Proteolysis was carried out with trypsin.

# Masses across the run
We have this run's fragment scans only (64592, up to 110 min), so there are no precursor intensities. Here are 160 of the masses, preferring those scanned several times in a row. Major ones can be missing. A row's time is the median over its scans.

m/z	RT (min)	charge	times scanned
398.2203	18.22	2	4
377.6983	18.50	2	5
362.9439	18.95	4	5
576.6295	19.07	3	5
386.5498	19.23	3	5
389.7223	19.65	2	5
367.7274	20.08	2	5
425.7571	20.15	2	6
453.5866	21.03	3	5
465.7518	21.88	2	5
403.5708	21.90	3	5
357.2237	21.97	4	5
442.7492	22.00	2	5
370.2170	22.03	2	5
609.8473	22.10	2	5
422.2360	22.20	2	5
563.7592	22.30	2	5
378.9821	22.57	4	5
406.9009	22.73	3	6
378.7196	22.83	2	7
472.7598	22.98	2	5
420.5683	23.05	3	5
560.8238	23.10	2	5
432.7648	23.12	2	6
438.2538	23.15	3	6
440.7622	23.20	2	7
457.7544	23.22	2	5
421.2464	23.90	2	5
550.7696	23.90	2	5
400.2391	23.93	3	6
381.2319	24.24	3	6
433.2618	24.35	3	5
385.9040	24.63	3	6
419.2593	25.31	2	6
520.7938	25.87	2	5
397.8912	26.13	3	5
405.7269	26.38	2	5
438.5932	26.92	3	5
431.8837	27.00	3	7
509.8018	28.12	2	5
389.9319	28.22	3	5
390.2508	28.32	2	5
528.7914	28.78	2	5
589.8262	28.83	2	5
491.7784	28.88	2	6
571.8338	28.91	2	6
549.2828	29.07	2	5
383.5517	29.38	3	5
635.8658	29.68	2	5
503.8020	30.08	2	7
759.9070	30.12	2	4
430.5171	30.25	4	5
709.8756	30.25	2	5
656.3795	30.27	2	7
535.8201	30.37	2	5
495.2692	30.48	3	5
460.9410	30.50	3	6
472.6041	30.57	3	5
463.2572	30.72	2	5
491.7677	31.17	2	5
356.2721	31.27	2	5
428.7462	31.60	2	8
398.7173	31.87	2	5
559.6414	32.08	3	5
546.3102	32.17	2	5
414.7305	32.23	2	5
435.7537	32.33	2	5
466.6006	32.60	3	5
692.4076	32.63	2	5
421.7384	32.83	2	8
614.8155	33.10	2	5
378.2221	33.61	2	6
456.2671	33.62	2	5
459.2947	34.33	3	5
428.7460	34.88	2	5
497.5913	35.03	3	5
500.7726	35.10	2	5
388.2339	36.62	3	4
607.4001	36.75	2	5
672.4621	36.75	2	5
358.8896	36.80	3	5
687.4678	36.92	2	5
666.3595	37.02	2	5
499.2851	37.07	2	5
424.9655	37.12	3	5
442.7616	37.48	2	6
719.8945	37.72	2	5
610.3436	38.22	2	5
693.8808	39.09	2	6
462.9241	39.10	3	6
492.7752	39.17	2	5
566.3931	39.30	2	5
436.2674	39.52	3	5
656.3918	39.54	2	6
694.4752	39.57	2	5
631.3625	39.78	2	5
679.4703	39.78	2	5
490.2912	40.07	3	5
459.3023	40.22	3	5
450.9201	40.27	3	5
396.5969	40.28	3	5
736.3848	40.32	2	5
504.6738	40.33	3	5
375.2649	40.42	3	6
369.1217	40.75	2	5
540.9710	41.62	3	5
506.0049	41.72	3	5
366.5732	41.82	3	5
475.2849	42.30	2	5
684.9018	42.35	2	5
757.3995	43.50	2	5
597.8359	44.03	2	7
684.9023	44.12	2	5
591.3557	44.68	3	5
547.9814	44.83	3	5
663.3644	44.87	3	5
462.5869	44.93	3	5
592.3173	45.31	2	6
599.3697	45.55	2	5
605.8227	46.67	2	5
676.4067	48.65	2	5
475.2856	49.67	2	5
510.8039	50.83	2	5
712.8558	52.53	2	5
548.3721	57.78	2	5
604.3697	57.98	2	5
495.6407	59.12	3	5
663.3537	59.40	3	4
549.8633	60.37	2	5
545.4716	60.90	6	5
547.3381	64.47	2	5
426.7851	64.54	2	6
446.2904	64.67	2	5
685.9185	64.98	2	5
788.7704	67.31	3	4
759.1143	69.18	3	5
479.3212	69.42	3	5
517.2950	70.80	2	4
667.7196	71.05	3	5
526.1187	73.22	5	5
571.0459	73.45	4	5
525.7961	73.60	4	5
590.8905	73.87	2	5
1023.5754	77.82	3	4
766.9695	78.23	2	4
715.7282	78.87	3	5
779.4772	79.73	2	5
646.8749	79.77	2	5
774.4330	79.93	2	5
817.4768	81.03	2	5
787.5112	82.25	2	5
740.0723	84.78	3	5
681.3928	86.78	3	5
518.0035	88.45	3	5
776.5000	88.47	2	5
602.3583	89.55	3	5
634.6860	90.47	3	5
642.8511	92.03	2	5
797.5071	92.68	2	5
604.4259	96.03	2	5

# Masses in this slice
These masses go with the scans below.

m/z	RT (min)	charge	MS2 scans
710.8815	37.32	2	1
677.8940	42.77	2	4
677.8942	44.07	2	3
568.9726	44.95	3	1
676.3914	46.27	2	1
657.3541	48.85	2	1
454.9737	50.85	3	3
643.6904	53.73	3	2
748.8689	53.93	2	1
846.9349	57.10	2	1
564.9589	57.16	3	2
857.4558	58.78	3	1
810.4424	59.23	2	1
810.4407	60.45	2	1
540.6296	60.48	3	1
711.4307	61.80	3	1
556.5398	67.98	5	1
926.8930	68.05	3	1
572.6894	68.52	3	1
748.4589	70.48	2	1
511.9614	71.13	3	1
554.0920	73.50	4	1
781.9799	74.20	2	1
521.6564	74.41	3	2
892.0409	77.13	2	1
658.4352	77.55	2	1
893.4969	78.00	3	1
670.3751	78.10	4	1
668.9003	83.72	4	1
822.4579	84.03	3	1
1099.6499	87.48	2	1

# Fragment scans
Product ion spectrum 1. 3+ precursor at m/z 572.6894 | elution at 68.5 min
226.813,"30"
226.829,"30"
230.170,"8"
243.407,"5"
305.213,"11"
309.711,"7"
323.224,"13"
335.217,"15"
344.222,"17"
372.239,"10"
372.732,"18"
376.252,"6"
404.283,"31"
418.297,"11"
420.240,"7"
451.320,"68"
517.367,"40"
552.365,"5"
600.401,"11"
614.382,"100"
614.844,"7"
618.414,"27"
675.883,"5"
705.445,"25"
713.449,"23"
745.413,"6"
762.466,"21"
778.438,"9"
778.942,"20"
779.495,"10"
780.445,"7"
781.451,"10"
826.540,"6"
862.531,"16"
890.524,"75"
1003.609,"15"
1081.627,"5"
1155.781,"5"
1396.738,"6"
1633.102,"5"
Putative peptide: (tmtpro)-VITSGQLVYK(tmtpro)
Estimated confidence: very high
Interpreted peaks:
* 305.213 = cleaved tag
* 404.283 = b1
* 451.320 = y1
* 517.367 = b2
* 600.401 = b3-H2O
* 614.382 = y2
* 618.414 = b3
* 705.445 = b4
* 713.449 = y3
* 762.466 = b5
* 826.540 = y4
* 862.531 = a6
* 890.524 = b6
* 1003.609 = b7
* 1081.627 = y7-NH3

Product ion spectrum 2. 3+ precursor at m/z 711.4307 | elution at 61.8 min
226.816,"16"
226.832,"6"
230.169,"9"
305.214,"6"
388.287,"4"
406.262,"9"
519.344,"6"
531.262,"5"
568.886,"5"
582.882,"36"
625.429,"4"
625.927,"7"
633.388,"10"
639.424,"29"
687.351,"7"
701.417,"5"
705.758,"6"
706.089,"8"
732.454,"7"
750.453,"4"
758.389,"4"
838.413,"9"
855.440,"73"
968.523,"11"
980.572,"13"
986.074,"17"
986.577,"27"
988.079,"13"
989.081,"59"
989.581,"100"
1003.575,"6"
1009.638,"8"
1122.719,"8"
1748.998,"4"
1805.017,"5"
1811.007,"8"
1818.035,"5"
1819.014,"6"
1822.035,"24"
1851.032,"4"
Putative peptide: (tmtpro)-TLNVK(tmtpro)IPAGVGNGQR
Estimated confidence: very high
Interpreted peaks:
* 305.214 = cleaved tag
* 406.262 = b1
* 519.344 = b2
* 531.262 = y5
* 582.882 = b5++
* 633.388 = b3
* 639.424 = b6++
* 687.351 = y7
* 705.758 = precursor-NH3+++
* 706.089 = precursor-NH3+++ isotope
* 732.454 = b4
* 750.453 = y12++
* 758.389 = y8
* 838.413 = y9-NH3
* 855.440 = y9
* 968.523 = y10

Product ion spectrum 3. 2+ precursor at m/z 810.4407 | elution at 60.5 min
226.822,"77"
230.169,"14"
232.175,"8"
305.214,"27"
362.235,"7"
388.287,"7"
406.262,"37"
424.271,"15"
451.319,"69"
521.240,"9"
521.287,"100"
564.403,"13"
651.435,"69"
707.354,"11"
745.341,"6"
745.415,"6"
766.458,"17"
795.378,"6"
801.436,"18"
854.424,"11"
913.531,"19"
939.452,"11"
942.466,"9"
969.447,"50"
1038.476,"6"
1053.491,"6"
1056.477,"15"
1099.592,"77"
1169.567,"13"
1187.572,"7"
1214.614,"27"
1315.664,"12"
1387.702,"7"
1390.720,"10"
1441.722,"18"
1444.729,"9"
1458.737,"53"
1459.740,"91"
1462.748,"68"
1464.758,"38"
Putative peptide: (tmtpro)-TN(deam)GEFDSLK(tmtpro)
Estimated confidence: very high
Interpreted peaks:
* 305.214 = cleaved tag
* 406.262 = b1
* 451.319 = y1
* 521.287 = b2
* 564.403 = y2
* 651.435 = y3
* 707.354 = b4
* 766.458 = y4
* 801.436 = precursor-H2O++
* 854.424 = b5
* 913.531 = y5
* 969.447 = b6
* 1038.476 = b7-H2O
* 1056.477 = b7
* 1099.592 = y7
* 1169.567 = b8
* 1214.614 = y8

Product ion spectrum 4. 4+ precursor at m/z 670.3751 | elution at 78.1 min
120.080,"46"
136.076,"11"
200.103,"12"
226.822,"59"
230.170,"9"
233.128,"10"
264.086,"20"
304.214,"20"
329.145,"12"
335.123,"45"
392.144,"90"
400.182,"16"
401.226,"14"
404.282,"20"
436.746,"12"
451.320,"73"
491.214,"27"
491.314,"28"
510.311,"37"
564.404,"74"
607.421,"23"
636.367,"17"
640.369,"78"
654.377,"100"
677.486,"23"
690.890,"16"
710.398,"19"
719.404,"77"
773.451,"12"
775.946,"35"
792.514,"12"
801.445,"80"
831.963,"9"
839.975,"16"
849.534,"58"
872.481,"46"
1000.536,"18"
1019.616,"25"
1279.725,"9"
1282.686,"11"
Putative peptide: (tmtpro)-VSYFAQQLGTPYPISDK(tmtpro)R
Estimated confidence: very high
Interpreted peaks:
* 120.080 = immonium F
* 136.076 = immonium Y
* 200.103 = int AQ
* 304.214 = y2++
* 404.282 = b1
* 491.314 = b2
* 510.311 = y6++
* 607.421 = y2
* 636.367 = b3-H2O
* 640.369 = y8++
* 654.377 = b3
* 690.890 = y9++
* 710.398 = y10-H2O++
* 719.404 = y10++
* 773.451 = a4
* 775.946 = y11++
* 801.445 = b4
* 839.975 = y12++
* 872.481 = b5
* 1000.536 = b6
* 1019.616 = y6
* 1279.725 = y8

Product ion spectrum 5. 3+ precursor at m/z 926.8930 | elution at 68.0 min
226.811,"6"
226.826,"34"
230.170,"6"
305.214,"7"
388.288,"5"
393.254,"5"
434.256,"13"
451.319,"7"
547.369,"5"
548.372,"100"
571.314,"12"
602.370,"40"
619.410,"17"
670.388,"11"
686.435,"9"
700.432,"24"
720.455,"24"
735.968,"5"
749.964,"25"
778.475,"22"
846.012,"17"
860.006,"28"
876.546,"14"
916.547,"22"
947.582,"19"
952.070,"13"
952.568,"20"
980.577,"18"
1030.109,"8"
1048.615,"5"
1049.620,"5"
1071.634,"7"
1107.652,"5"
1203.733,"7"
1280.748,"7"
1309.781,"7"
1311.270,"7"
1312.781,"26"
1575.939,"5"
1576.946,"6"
Putative peptide: (tmtpro)-EHVTK(tmtpro)PVVGYIAGVTAPK(tmtpro)
Estimated confidence: very high
Interpreted peaks:
* 305.214 = cleaved tag
* 434.256 = b1
* 451.319 = y1
* 548.372 = y2
* 571.314 = b2
* 602.370 = b5++
* 619.410 = y3
* 670.388 = b3
* 700.432 = b7++
* 720.455 = y4
* 749.964 = b8++
* 778.475 = b9++
* 860.006 = b10++
* 876.546 = y6
* 916.547 = b11++
* 947.582 = y7
* 952.070 = b12++
* 952.568 = b12++ isotope
* 980.577 = b13++
* 1030.109 = b14++
* 1071.634 = b15-H2O++
* 1203.733 = b5
* 1280.748 = y10
* 1575.939 = y13
* 1576.946 = y13 isotope

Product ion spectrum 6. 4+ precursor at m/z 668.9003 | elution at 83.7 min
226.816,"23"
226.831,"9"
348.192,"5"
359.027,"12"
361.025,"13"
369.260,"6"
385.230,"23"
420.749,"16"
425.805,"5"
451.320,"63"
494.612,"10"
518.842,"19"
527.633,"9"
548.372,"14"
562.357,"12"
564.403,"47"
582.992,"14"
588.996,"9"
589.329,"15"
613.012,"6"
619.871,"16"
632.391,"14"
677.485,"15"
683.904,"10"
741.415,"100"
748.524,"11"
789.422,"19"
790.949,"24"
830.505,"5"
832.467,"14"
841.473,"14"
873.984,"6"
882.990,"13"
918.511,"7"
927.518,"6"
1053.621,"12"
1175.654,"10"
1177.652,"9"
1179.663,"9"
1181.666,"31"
Putative peptide: (tmtpro)-K(tmtpro)LWSDQDVTTAAALLK(tmtpro)
Estimated confidence: very high
Interpreted peaks:
* 369.260 = b1++
* 425.805 = b2++
* 451.320 = y1
* 518.842 = b3++
* 562.357 = b4++
* 564.403 = y2
* 619.871 = b5++
* 677.485 = y3
* 683.904 = b6++
* 741.415 = b7++
* 748.524 = y4
* 790.949 = b8++
* 832.467 = b9-H2O++
* 841.473 = b9++
* 882.990 = b10-H2O++
* 918.511 = b11-H2O++
* 927.518 = b11++

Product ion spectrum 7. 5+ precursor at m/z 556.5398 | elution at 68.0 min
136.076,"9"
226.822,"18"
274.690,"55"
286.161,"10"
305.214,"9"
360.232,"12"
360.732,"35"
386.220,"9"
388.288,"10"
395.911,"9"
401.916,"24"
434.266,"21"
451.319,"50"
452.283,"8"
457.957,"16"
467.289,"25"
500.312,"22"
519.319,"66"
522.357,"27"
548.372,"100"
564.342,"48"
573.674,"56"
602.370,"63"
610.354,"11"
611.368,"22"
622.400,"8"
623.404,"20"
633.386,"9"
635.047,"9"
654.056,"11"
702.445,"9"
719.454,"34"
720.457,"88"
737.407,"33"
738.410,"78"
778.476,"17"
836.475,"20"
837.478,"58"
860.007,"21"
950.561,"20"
Same neutral mass as scan 5, at another charge and at about the same time. Recurring here: that scan's b5++, b9++, b10++, y1, y2 and y4.
Putative peptide: (tmtpro)-EHVTK(tmtpro)PVVGYIAGVTAPK(tmtpro)
Estimated confidence: very high
Interpreted peaks:
* 136.076 = immonium Y
* 274.690 = y2++
* 286.161 = b2++
* 305.214 = cleaved tag
* 360.732 = y4++
* 386.220 = b4++
* 401.916 = b5+++
* 451.319 = y1
* 467.289 = b7+++
* 500.312 = b8+++
* 519.319 = b9+++
* 548.372 = y2
* 573.674 = b10+++
* 602.370 = b5++
* 611.368 = b11+++
* 635.047 = b12+++
* 654.056 = b13+++
* 702.445 = y4-H2O
* 720.457 = y4
* 778.476 = b9++
* 860.007 = b10++
Another precursor seems to contribute: (tmtpro)-FTGQVLPTAK(tmtpro) (3+), giving y2 522.357, b3 610.354, y3 623.404, b4 738.410, b5 837.478, b6 950.561

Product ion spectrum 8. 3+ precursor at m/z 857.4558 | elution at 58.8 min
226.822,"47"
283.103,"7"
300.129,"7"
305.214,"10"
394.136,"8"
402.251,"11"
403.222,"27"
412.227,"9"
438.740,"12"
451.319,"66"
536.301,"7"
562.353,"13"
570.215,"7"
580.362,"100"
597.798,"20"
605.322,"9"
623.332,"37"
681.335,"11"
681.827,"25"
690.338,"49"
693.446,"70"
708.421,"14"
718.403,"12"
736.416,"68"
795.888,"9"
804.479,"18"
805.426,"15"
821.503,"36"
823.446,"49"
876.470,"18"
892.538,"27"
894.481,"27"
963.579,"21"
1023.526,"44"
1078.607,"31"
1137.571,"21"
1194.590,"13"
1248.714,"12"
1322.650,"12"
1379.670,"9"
Putative peptide: (tmtpro)-GSSSISAENGQGIDAAQLEK(tmtpro)
Estimated confidence: very high
Interpreted peaks:
* 300.129 = int NGQ
* 305.214 = cleaved tag
* 402.251 = y4-H2O++
* 451.319 = y1
* 536.301 = b3
* 562.353 = y2-H2O
* 580.362 = y2
* 605.322 = b4-H2O
* 623.332 = b4
* 693.446 = y3
* 708.421 = a5
* 718.403 = b5-H2O
* 736.416 = b5
* 804.479 = y4-NH3
* 821.503 = y4
* 823.446 = b6
* 876.470 = b7-H2O
* 892.538 = y5
* 894.481 = b7
* 963.579 = y6
* 1023.526 = b8
* 1078.607 = y7
* 1137.571 = b9
* 1194.590 = b10
* 1248.714 = y9
* 1322.650 = b11
* 1379.670 = b12

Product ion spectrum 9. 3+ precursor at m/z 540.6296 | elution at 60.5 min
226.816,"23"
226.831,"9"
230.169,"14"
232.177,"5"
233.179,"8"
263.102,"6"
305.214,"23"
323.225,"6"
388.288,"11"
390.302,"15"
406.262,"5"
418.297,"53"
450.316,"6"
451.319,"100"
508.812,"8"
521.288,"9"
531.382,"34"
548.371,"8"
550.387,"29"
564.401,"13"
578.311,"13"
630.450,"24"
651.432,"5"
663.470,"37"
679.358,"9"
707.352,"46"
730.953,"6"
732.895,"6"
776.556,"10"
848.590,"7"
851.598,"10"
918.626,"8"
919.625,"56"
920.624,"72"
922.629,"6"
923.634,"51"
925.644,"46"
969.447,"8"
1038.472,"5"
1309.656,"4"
Same neutral mass as scan 3, at another charge and at about the same time. The peaks in common include that scan's b1, b2, b4, b6, y1, y2 and y3.
Putative peptide: (tmtpro)-TN(deam)GEFDSLK(tmtpro)
Estimated confidence: very high
Interpreted peaks:
* 305.214 = cleaved tag
* 406.262 = b1
* 451.319 = y1
* 521.288 = b2
* 564.401 = y2
* 578.311 = b3
* 651.432 = y3
* 679.358 = a4
* 707.352 = b4
* 969.447 = b6
* 1038.472 = b7-H2O

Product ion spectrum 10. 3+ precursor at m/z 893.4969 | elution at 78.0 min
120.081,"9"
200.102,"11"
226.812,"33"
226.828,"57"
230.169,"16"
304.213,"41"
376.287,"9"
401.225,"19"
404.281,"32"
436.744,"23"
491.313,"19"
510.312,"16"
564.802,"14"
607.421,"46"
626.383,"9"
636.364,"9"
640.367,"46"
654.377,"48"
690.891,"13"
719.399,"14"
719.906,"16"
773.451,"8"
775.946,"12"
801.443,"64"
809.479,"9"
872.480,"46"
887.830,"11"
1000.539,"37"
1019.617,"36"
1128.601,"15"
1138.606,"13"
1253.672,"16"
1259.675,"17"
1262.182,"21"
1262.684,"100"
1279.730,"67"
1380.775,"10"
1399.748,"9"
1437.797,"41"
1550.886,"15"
Same neutral mass as scan 4, in a different charge state and at about the same time. Recurring here: scan 4's y2++, y6, y6++, y8, y8++, y9++, y10++ and y11++.
Putative peptide: (tmtpro)-VSYFAQQLGTPYPISDK(tmtpro)R
Estimated confidence: very high
Interpreted peaks:
* 120.081 = immonium F
* 200.102 = int AQ
* 304.213 = y2++
* 376.287 = a1
* 404.281 = b1
* 491.313 = b2
* 510.312 = y6++
* 607.421 = y2
* 626.383 = a3
* 636.364 = b3-H2O
* 640.367 = y8++
* 654.377 = b3
* 690.891 = y9++
* 719.399 = y10++
* 719.906 = y10++ isotope
* 773.451 = a4
* 775.946 = y11++
* 801.443 = b4
* 809.479 = y4
* 872.480 = b5
* 1000.539 = b6
* 1019.617 = y6
* 1128.601 = b7
* 1279.730 = y8
* 1380.775 = y9
* 1399.748 = b10
* 1437.797 = y10
* 1550.886 = y11

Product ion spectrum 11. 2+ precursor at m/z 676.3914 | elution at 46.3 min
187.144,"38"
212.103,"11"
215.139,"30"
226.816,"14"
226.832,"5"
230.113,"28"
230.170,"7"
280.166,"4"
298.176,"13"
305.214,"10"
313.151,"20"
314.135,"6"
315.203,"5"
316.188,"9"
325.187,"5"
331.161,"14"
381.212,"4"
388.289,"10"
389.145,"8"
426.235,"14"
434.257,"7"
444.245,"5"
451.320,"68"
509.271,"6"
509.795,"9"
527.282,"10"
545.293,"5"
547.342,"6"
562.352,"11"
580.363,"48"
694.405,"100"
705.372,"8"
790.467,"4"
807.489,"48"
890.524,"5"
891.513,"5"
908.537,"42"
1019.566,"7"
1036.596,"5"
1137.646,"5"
Putative peptide: TLTQTLNEK(tmtpro)
Estimated confidence: very high
Interpreted peaks:
* 187.144 = a2
* 212.103 = int TQ-H2O
* 215.139 = b2
* 230.113 = int TQ
* 298.176 = b3-H2O
* 305.214 = cleaved tag
* 313.151 = int TQT-H2O
* 316.188 = b3
* 331.161 = int TQT
* 426.235 = b4-H2O
* 444.245 = b4
* 451.320 = y1
* 509.795 = y6-H2O++
* 527.282 = b5-H2O
* 545.293 = b5
* 562.352 = y2-H2O
* 580.363 = y2
* 694.405 = y3
* 790.467 = y4-NH3
* 807.489 = y4
* 890.524 = y5-H2O
* 891.513 = y5-NH3
* 908.537 = y5
* 1019.566 = y6-NH3
* 1036.596 = y6
* 1137.646 = y7

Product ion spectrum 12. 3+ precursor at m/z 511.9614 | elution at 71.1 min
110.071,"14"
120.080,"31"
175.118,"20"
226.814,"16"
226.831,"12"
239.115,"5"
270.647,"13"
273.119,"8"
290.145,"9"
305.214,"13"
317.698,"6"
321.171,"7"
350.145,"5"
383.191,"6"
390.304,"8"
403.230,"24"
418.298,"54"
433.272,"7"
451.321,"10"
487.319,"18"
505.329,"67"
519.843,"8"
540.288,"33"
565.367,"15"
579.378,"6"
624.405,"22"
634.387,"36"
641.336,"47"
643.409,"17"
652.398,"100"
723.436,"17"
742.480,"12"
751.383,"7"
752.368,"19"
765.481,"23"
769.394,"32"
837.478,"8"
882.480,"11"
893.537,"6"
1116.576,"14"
Putative peptide: (tmtpro)-LSFLQTHLDR
Estimated confidence: very high
Interpreted peaks:
* 110.071 = immonium H
* 120.080 = immonium F
* 175.118 = y1
* 239.115 = int TH
* 270.647 = y4++
* 273.119 = y2-NH3
* 290.145 = y2
* 305.214 = cleaved tag
* 321.171 = y5++
* 390.304 = a1
* 403.230 = y3
* 418.298 = b1
* 487.319 = b2-H2O
* 505.329 = b2
* 540.288 = y4
* 624.405 = a3
* 634.387 = b3-H2O
* 641.336 = y5
* 652.398 = b3
* 751.383 = y6-H2O
* 752.368 = y6-NH3
* 765.481 = b4
* 769.394 = y6
* 882.480 = y7
* 893.537 = b5
* 1116.576 = y9

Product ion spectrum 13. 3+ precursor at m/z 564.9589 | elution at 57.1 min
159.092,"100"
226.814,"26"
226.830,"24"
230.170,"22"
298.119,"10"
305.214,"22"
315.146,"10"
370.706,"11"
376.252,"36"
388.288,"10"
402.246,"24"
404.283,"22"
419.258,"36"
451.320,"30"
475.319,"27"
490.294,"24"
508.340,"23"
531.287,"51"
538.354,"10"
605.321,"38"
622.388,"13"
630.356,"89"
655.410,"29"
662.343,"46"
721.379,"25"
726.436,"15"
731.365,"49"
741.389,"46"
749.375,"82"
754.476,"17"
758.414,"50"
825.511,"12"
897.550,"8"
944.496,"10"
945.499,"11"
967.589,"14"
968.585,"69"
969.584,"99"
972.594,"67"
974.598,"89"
Putative peptide: (tmtpro)-NADGSWQVENLR
Estimated confidence: very high
Interpreted peaks:
* 159.092 = immonium W
* 305.214 = cleaved tag
* 315.146 = int WQ
* 370.706 = y6-H2O++
* 402.246 = y3
* 419.258 = b1
* 490.294 = b2
* 531.287 = y4
* 605.321 = b3
* 630.356 = y5
* 662.343 = b4
* 721.379 = a5
* 731.365 = b5-H2O
* 741.389 = y6-NH3
* 749.375 = b5
* 758.414 = y6
* 944.496 = y7
* 945.499 = y7 isotope

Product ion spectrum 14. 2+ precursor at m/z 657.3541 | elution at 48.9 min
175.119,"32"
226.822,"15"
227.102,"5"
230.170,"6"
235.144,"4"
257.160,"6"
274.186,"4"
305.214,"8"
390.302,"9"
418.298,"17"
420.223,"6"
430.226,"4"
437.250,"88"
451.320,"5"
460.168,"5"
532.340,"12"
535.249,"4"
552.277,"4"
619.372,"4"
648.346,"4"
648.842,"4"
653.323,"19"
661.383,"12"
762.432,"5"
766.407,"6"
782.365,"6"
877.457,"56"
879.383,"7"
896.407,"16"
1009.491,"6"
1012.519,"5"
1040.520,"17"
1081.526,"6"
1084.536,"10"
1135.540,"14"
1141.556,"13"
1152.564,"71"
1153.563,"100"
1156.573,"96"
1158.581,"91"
Putative peptide: (tmtpro)-INETDYVR
Estimated confidence: very high
Interpreted peaks:
* 175.119 = y1
* 257.160 = y2-NH3
* 274.186 = y2
* 305.214 = cleaved tag
* 390.302 = a1
* 418.298 = b1
* 420.223 = y3-NH3
* 437.250 = y3
* 460.168 = int NETD
* 532.340 = b2
* 535.249 = y4-NH3
* 552.277 = y4
* 648.346 = precursor-H2O++
* 648.842 = precursor-NH3++
* 653.323 = y5
* 661.383 = b3
* 762.432 = b4
* 782.365 = y6
* 877.457 = b5
* 879.383 = y7-NH3
* 896.407 = y7
* 1012.519 = a6
* 1040.520 = b6

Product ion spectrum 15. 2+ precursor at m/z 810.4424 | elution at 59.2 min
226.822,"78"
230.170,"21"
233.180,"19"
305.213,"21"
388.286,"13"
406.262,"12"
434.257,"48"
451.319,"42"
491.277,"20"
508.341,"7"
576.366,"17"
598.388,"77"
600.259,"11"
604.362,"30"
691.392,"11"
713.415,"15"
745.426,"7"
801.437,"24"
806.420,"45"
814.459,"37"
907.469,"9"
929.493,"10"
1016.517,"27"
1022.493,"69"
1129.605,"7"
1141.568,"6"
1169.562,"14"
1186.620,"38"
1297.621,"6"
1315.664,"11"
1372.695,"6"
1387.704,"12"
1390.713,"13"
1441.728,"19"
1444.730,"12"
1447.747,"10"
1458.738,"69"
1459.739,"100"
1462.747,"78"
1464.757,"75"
Putative peptide: (tmtpro)-EGLSDTDFK(tmtpro)
Estimated confidence: very high
Interpreted peaks:
* 305.213 = cleaved tag
* 406.262 = a1
* 434.257 = b1
* 451.319 = y1
* 491.277 = b2
* 576.366 = a3
* 598.388 = y2
* 604.362 = b3
* 691.392 = b4
* 713.415 = y3
* 801.437 = precursor-H2O++
* 806.420 = b5
* 814.459 = y4
* 907.469 = b6
* 929.493 = y5
* 1016.517 = y6
* 1022.493 = b7
* 1129.605 = y7
* 1141.568 = a8
* 1169.562 = b8
* 1186.620 = y8

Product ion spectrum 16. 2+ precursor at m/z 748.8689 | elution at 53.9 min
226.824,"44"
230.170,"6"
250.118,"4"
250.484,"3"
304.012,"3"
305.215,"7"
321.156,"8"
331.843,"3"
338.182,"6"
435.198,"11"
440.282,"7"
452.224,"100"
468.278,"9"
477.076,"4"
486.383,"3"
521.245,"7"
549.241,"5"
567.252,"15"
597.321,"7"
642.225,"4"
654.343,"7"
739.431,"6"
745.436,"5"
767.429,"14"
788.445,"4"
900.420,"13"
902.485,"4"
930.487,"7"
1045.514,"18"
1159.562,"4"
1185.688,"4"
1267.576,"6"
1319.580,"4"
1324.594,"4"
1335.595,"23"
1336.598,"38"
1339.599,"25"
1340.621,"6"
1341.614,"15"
Putative peptide: (tmtpro)-YEGLYN(deam)NYR
Estimated confidence: very high
Interpreted peaks:
* 305.215 = cleaved tag
* 321.156 = y2-NH3
* 338.182 = y2
* 435.198 = y3-NH3
* 440.282 = a1
* 452.224 = y3
* 468.278 = b1
* 549.241 = y4-H2O
* 567.252 = y4
* 597.321 = b2
* 654.343 = b3
* 739.431 = a4
* 767.429 = b4
* 900.420 = y7
* 930.487 = b5
* 1045.514 = b6
* 1159.562 = b7

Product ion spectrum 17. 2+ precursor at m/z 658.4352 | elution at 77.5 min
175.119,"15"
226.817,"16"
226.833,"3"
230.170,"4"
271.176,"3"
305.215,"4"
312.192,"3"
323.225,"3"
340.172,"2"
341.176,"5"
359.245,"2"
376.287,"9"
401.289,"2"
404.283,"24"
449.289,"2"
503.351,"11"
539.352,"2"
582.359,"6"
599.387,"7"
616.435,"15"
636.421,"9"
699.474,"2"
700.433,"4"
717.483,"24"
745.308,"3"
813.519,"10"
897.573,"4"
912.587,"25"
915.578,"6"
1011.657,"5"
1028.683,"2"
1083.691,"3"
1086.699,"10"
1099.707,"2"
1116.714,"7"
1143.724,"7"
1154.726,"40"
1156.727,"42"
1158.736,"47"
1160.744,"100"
Putative peptide: (tmtpro)-VVLTPTILR
Estimated confidence: very high
Interpreted peaks:
* 175.119 = y1
* 271.176 = y2-NH3
* 305.215 = cleaved tag
* 312.192 = int LTP
* 376.287 = a1
* 401.289 = y3
* 404.283 = b1
* 503.351 = b2
* 582.359 = y5-NH3
* 599.387 = y5
* 616.435 = b3
* 699.474 = b4-H2O
* 700.433 = y6
* 717.483 = b4
* 813.519 = y7
* 897.573 = b6-H2O
* 912.587 = y8
* 915.578 = b6

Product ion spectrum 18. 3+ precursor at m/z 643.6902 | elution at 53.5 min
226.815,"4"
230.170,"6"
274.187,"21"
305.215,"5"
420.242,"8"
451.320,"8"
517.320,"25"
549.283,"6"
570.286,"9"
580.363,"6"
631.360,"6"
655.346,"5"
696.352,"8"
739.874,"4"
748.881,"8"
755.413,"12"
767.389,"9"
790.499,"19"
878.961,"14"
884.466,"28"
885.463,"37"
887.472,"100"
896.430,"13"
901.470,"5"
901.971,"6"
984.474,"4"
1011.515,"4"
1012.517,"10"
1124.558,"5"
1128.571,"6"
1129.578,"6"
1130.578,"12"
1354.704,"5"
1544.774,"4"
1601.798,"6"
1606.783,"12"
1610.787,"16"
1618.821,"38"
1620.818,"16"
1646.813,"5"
Putative peptide: (tmtpro)-DEFAESRPLEK(tmtpro)
Estimated confidence: very high
Interpreted peaks:
* 305.215 = cleaved tag
* 420.242 = b1
* 451.320 = y1
* 517.320 = y6++
* 549.283 = b2
* 570.286 = b7++
* 580.363 = y2
* 696.352 = b3
* 739.874 = b10++
* 755.413 = y10++
* 767.389 = b4
* 790.499 = y4
* 896.430 = b5

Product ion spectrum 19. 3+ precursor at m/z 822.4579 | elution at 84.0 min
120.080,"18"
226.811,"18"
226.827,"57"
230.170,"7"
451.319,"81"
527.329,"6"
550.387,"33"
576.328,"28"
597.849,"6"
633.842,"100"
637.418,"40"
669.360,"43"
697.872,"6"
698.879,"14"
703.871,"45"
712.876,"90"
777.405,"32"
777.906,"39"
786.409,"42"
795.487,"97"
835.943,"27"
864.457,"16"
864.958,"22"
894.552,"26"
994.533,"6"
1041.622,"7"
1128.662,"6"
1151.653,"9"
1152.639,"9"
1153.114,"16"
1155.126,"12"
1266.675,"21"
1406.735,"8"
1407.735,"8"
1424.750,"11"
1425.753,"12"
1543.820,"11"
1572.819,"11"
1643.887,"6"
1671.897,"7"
Putative peptide: (tmtpro)-RLPAFFDDASFVGTSVK(tmtpro)
Estimated confidence: very high
Interpreted peaks:
* 120.080 = immonium F
* 451.319 = y1
* 550.387 = y2
* 576.328 = b7++
* 633.842 = b8++
* 637.418 = y3
* 669.360 = b9++
* 703.871 = b10-H2O++
* 712.876 = b10++
* 777.405 = b11-H2O++
* 777.906 = b11-H2O++ isotope
* 786.409 = b11++
* 795.487 = y5
* 835.943 = b12++
* 864.457 = b13++
* 864.958 = b13++ isotope
* 894.552 = y6
* 1041.622 = y7
* 1128.662 = y8
* 1151.653 = b7
* 1266.675 = b8
* 1406.735 = b10-H2O
* 1407.735 = b10-H2O isotope
* 1424.750 = b10
* 1425.753 = b10 isotope

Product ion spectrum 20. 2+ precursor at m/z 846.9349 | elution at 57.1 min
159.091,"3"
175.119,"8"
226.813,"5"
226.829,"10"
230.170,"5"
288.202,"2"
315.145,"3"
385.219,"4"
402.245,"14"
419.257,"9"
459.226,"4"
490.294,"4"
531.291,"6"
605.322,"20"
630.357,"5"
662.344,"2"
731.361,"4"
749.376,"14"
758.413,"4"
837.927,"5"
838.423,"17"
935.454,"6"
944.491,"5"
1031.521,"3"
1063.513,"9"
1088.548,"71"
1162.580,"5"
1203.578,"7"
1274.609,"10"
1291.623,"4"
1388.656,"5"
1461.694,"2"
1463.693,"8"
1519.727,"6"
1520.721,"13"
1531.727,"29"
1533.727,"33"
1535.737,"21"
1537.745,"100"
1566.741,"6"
Same neutral mass as scan 13, at another charge and at about the same time. Recurring here: that scan's b3, b4, b5, y3, y4, y5, y6 and y7.
Putative peptide: (tmtpro)-NADGSWQVENLR
Estimated confidence: very high
Interpreted peaks:
* 159.091 = immonium W
* 175.119 = y1
* 288.202 = y2
* 315.145 = int WQ
* 385.219 = y3-NH3
* 402.245 = y3
* 419.257 = b1
* 490.294 = b2
* 531.291 = y4
* 605.322 = b3
* 630.357 = y5
* 662.344 = b4
* 731.361 = b5-H2O
* 749.376 = b5
* 758.413 = y6
* 837.927 = precursor-H2O++
* 838.423 = precursor-NH3++
* 935.454 = b6
* 944.491 = y7
* 1031.521 = y8
* 1063.513 = b7
* 1088.548 = y9
* 1162.580 = b8
* 1203.578 = y10
* 1274.609 = y11
* 1291.623 = b9

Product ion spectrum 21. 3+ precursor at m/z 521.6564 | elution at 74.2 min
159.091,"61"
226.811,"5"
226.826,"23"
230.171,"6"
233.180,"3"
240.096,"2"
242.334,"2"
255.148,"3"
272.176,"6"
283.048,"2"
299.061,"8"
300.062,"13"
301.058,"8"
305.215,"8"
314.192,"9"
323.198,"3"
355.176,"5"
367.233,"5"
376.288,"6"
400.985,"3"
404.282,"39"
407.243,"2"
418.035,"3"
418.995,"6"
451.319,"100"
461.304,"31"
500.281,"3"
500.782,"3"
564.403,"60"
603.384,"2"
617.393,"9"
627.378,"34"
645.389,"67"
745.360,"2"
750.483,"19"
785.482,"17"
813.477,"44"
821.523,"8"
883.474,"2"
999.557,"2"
Putative peptide: (tmtpro)-VGPSPAWLK(tmtpro)
Estimated confidence: very high
Interpreted peaks:
* 159.091 = immonium W
* 305.215 = cleaved tag
* 355.176 = int PAW
* 367.233 = y3-NH3++
* 376.288 = a1
* 404.282 = b1
* 451.319 = y1
* 461.304 = b2
* 564.403 = y2
* 617.393 = a4
* 627.378 = b4-H2O
* 645.389 = b4
* 750.483 = y3
* 785.482 = a6
* 813.477 = b6
* 821.523 = y4
* 999.557 = b7

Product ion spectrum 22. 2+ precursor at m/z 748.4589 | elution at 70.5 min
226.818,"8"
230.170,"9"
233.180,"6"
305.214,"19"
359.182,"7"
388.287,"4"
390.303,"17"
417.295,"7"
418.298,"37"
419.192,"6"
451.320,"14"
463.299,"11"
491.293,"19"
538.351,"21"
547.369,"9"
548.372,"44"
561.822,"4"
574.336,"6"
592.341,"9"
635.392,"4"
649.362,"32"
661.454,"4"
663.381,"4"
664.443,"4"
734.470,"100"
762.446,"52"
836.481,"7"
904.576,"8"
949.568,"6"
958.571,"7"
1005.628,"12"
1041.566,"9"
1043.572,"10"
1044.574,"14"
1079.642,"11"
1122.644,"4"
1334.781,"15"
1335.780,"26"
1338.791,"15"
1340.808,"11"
Putative peptide: (tmtpro)-WTGIPVSK(tmtpro)
Estimated confidence: very high
Interpreted peaks:
* 305.214 = cleaved tag
* 451.320 = y1
* 463.299 = a1
* 491.293 = b1
* 538.351 = y2
* 574.336 = b2-H2O
* 592.341 = b2
* 649.362 = b3
* 734.470 = y4
* 762.446 = b4
* 904.576 = y6
* 958.571 = b6
* 1005.628 = y7

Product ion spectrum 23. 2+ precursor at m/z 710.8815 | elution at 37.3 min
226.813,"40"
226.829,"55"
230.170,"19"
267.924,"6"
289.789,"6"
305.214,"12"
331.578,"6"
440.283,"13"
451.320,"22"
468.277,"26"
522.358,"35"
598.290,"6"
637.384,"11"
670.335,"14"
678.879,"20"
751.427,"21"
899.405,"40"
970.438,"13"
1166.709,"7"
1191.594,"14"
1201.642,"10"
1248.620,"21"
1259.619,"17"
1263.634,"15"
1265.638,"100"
Putative peptide: (tmtpro)-YSDNDAK(tmtpro)
Estimated confidence: very high
Interpreted peaks:
* 305.214 = cleaved tag
* 440.283 = a1
* 451.320 = y1
* 468.277 = b1
* 522.358 = y2
* 637.384 = y3
* 670.335 = b3
* 751.427 = y4
* 899.405 = b5
* 970.438 = b6

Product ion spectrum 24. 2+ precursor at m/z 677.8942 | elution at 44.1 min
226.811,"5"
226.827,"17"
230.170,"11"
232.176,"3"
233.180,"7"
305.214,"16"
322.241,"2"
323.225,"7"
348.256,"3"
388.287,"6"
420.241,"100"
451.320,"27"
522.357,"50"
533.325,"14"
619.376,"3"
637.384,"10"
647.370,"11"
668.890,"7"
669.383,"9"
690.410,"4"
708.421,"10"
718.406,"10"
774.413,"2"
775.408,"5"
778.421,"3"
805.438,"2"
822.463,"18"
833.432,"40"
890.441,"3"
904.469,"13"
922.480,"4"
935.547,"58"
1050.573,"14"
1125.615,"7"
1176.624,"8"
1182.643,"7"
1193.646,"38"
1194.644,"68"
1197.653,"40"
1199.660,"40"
Putative peptide: (tmtpro)-N(deam)INADAK(tmtpro)
Estimated confidence: very high
Interpreted peaks:
* 305.214 = cleaved tag
* 420.241 = b1
* 451.320 = y1
* 522.357 = y2
* 533.325 = b2
* 619.376 = a3
* 637.384 = y3
* 647.370 = b3
* 668.890 = precursor-H2O++
* 669.383 = precursor-NH3++
* 690.410 = y4-H2O
* 708.421 = y4
* 718.406 = b4
* 805.438 = y5-NH3
* 822.463 = y5
* 833.432 = b5
* 904.469 = b6
* 935.547 = y6

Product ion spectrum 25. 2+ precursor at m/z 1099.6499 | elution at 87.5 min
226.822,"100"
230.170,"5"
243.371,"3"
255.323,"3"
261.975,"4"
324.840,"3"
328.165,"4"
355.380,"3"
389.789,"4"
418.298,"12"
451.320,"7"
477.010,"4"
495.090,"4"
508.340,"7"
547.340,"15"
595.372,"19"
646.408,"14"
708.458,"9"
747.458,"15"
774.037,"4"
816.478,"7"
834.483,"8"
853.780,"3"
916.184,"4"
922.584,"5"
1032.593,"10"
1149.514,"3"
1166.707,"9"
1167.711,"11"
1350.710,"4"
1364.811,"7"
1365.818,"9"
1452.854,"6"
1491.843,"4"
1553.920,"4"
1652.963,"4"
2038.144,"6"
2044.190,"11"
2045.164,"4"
Putative peptide: (tmtpro)-LEVTSPTPFTLISGK(tmtpro)
Estimated confidence: very high
Interpreted peaks:
* 418.298 = b1
* 451.320 = y1
* 508.340 = y2
* 547.340 = b2
* 595.372 = y3
* 646.408 = b3
* 708.458 = y4
* 747.458 = b4
* 816.478 = b5-H2O
* 834.483 = b5
* 922.584 = y6
* 1032.593 = b7
* 1166.707 = y8
* 1167.711 = y8 isotope
* 1364.811 = y10
* 1365.818 = y10 isotope

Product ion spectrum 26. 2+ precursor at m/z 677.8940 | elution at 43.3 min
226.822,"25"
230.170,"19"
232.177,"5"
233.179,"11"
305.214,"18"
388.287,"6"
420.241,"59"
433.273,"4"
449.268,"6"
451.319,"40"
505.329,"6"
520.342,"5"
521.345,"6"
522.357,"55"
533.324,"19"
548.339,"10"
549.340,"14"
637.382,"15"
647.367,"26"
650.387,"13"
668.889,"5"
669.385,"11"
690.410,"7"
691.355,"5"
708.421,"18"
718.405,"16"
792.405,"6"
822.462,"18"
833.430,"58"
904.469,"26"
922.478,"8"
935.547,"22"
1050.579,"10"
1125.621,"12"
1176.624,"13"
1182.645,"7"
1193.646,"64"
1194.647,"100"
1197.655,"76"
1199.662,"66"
Same precursor as scan 24. Shared peaks include scan 24's b5, b6, y1, y2, y3, y4, y5 and y6.
Putative peptide: (tmtpro)-N(deam)INADAK(tmtpro)
Estimated confidence: very high
Interpreted peaks:
* 305.214 = cleaved tag
* 420.241 = b1
* 451.319 = y1
* 505.329 = a2
* 522.357 = y2
* 533.324 = b2
* 637.382 = y3
* 647.367 = b3
* 668.889 = precursor-H2O++
* 669.385 = precursor-NH3++
* 690.410 = y4-H2O
* 708.421 = y4
* 718.405 = b4
* 822.462 = y5
* 833.430 = b5
* 904.469 = b6
* 935.547 = y6

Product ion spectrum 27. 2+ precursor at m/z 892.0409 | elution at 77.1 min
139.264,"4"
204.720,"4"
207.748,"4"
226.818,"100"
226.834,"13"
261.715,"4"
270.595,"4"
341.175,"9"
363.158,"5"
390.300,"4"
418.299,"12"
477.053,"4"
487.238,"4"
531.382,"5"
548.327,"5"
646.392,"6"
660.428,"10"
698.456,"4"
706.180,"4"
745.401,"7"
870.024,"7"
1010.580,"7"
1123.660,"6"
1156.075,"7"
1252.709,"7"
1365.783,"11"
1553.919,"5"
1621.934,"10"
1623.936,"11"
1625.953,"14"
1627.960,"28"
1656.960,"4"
Putative peptide: (tmtpro)-LLELGHQITVVTR
Estimated confidence: high
Interpreted peaks:
* 390.300 = a1
* 418.299 = b1
* 531.382 = b2
* 548.327 = b7++
* 646.392 = b9-H2O++
* 660.428 = b3
* 1010.580 = y9
* 1123.660 = y10
* 1252.709 = y11
* 1365.783 = y12

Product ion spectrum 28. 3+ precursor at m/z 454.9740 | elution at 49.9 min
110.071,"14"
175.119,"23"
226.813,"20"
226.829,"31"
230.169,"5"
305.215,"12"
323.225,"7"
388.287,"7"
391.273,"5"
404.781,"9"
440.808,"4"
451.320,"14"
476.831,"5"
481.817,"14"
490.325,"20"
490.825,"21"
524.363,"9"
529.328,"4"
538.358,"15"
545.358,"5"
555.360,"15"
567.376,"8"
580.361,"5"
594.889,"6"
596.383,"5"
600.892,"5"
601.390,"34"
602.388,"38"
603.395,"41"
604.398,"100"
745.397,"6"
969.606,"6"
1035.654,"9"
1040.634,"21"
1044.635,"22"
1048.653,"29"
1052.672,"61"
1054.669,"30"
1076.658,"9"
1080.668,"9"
Putative peptide: (tmtpro)-AK(tmtpro)PGLLR
Estimated confidence: moderate
Interpreted peaks:
* 175.119 = y1
* 305.215 = cleaved tag
* 404.781 = b2++
* 481.817 = b4++
* 538.358 = b5++
* 555.360 = y5

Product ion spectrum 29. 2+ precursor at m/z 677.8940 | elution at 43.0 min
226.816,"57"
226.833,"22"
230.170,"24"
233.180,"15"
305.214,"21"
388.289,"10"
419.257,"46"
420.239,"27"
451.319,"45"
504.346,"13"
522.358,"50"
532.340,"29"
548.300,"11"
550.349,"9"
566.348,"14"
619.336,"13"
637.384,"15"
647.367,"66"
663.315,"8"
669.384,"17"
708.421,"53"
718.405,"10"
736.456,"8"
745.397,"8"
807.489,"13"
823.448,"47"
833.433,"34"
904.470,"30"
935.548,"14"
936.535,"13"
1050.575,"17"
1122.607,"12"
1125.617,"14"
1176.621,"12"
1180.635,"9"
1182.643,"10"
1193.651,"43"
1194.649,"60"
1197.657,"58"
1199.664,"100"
Same precursor as scan 26 and at about the same time. A modification may sit on another residue here, which would move the fragments between the two sites. Shared peaks include that scan's b3, b4, b5, b6, y1, y2, y3 and y4.
Putative peptide: (tmtpro)-NIN(deam)ADAK(tmtpro)
Estimated confidence: very high
Interpreted peaks:
* 305.214 = cleaved tag
* 419.257 = b1
* 451.319 = y1
* 504.346 = a2
* 522.358 = y2
* 532.340 = b2
* 637.384 = y3
* 647.367 = b3
* 669.384 = precursor-NH3++
* 708.421 = y4
* 718.405 = b4
* 823.448 = y5
* 833.433 = b5
* 904.470 = b6
* 936.535 = y6

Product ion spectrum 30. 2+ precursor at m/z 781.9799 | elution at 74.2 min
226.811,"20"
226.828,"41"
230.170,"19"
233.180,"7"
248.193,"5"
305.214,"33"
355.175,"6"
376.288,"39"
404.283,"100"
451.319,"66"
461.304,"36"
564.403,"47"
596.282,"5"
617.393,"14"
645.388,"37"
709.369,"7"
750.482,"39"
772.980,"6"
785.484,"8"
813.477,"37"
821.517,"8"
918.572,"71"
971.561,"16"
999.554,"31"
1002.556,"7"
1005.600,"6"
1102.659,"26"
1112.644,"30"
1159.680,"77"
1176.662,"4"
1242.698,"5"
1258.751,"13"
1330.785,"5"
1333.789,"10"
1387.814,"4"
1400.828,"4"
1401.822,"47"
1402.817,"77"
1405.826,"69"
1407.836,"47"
Same neutral mass as scan 21, in a different charge state and at about the same time. Recurring here: scan 21's b2, b4, b6, b7, y1, y2, y3 and y4.
Putative peptide: (tmtpro)-VGPSPAWLK(tmtpro)
Estimated confidence: very high
Interpreted peaks:
* 305.214 = cleaved tag
* 355.175 = int PAW
* 376.288 = a1
* 404.283 = b1
* 451.319 = y1
* 461.304 = b2
* 564.403 = y2
* 617.393 = a4
* 645.388 = b4
* 750.482 = y3
* 772.980 = precursor-H2O++
* 785.484 = a6
* 813.477 = b6
* 821.517 = y4
* 918.572 = y5
* 971.561 = a7
* 999.554 = b7
* 1005.600 = y6
* 1102.659 = y7
* 1112.644 = b8
* 1159.680 = y8

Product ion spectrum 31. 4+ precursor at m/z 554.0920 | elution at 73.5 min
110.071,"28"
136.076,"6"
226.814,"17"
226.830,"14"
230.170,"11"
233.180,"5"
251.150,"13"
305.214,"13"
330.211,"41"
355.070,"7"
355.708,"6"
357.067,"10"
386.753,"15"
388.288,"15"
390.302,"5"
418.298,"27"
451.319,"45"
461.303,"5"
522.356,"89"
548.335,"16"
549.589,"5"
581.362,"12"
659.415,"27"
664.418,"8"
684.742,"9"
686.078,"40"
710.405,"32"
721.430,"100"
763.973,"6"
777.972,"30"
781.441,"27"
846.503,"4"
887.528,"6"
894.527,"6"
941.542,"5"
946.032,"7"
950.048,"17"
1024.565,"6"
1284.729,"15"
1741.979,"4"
Putative peptide: (tmtpro)-IYEAIK(tmtpro)DLHAK(tmtpro)
Estimated confidence: very high
Interpreted peaks:
* 110.071 = immonium H
* 136.076 = immonium Y
* 251.150 = int LH
* 305.214 = cleaved tag
* 330.211 = y3++
* 386.753 = y4++
* 390.302 = a1
* 418.298 = b1
* 451.319 = y1
* 522.356 = y2
* 548.335 = int K(tmtpro)D
* 549.589 = precursor-H2O++++
* 581.362 = b2
* 659.415 = y3
* 710.405 = b3
* 721.430 = b7++
* 777.972 = b8++
* 781.441 = b4
* 846.503 = b9++
* 887.528 = y5
* 894.527 = b5

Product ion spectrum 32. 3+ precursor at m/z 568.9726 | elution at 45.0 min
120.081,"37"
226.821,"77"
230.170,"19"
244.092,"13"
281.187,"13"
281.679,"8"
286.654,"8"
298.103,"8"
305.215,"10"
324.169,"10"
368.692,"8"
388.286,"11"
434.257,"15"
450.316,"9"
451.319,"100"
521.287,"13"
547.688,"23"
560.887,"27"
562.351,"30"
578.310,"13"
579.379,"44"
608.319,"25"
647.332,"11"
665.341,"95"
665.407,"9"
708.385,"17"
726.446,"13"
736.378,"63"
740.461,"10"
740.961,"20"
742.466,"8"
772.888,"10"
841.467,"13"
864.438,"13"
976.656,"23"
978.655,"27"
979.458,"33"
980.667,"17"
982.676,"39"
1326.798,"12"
Putative peptide: (tmtpro)-ESSGAQDFQK(tmtpro)
Estimated confidence: very high
Interpreted peaks:
* 120.081 = immonium F
* 244.092 = int QD
* 281.679 = y2-NH3++
* 305.215 = cleaved tag
* 434.257 = b1
* 451.319 = y1
* 521.287 = b2
* 562.351 = y2-NH3
* 579.379 = y2
* 608.319 = b3
* 647.332 = b4-H2O
* 665.341 = b4
* 708.385 = a5
* 726.446 = y3
* 736.378 = b5
* 841.467 = y4
* 864.438 = b6
* 979.458 = b7

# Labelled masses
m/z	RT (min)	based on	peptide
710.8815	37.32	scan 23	(tmtpro)-YSDNDAK(tmtpro)
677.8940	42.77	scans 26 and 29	(tmtpro)-N(deam)INADAK(tmtpro)
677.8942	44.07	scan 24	(tmtpro)-N(deam)INADAK(tmtpro)
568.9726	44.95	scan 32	(tmtpro)-ESSGAQDFQK(tmtpro)
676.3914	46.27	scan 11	TLTQTLNEK(tmtpro)
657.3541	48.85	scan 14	(tmtpro)-INETDYVR
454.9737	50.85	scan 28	(tmtpro)-AK(tmtpro)PGLLR (uncertain)
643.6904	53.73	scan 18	(tmtpro)-DEFAESRPLEK(tmtpro)
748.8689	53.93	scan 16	(tmtpro)-YEGLYN(deam)NYR
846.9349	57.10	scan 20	(tmtpro)-NADGSWQVENLR
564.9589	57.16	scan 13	(tmtpro)-NADGSWQVENLR
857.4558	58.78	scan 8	(tmtpro)-GSSSISAENGQGIDAAQLEK(tmtpro)
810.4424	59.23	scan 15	(tmtpro)-EGLSDTDFK(tmtpro)
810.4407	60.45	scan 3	(tmtpro)-TN(deam)GEFDSLK(tmtpro)
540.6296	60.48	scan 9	(tmtpro)-TN(deam)GEFDSLK(tmtpro)
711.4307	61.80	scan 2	(tmtpro)-TLNVK(tmtpro)IPAGVGNGQR
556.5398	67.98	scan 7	(tmtpro)-EHVTK(tmtpro)PVVGYIAGVTAPK(tmtpro)
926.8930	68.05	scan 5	(tmtpro)-EHVTK(tmtpro)PVVGYIAGVTAPK(tmtpro)
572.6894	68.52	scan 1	(tmtpro)-VITSGQLVYK(tmtpro)
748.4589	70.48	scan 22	(tmtpro)-WTGIPVSK(tmtpro)
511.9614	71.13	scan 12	(tmtpro)-LSFLQTHLDR
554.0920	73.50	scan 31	(tmtpro)-IYEAIK(tmtpro)DLHAK(tmtpro)
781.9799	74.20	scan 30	(tmtpro)-VGPSPAWLK(tmtpro)
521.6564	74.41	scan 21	(tmtpro)-VGPSPAWLK(tmtpro)
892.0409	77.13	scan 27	(tmtpro)-LLELGHQITVVTR
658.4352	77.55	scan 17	(tmtpro)-VVLTPTILR
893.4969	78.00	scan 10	(tmtpro)-VSYFAQQLGTPYPISDK(tmtpro)R
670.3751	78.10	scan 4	(tmtpro)-VSYFAQQLGTPYPISDK(tmtpro)R
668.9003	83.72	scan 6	(tmtpro)-K(tmtpro)LWSDQDVTTAAALLK(tmtpro)
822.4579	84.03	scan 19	(tmtpro)-RLPAFFDDASFVGTSVK(tmtpro)
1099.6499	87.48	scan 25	(tmtpro)-LEVTSPTPFTLISGK(tmtpro)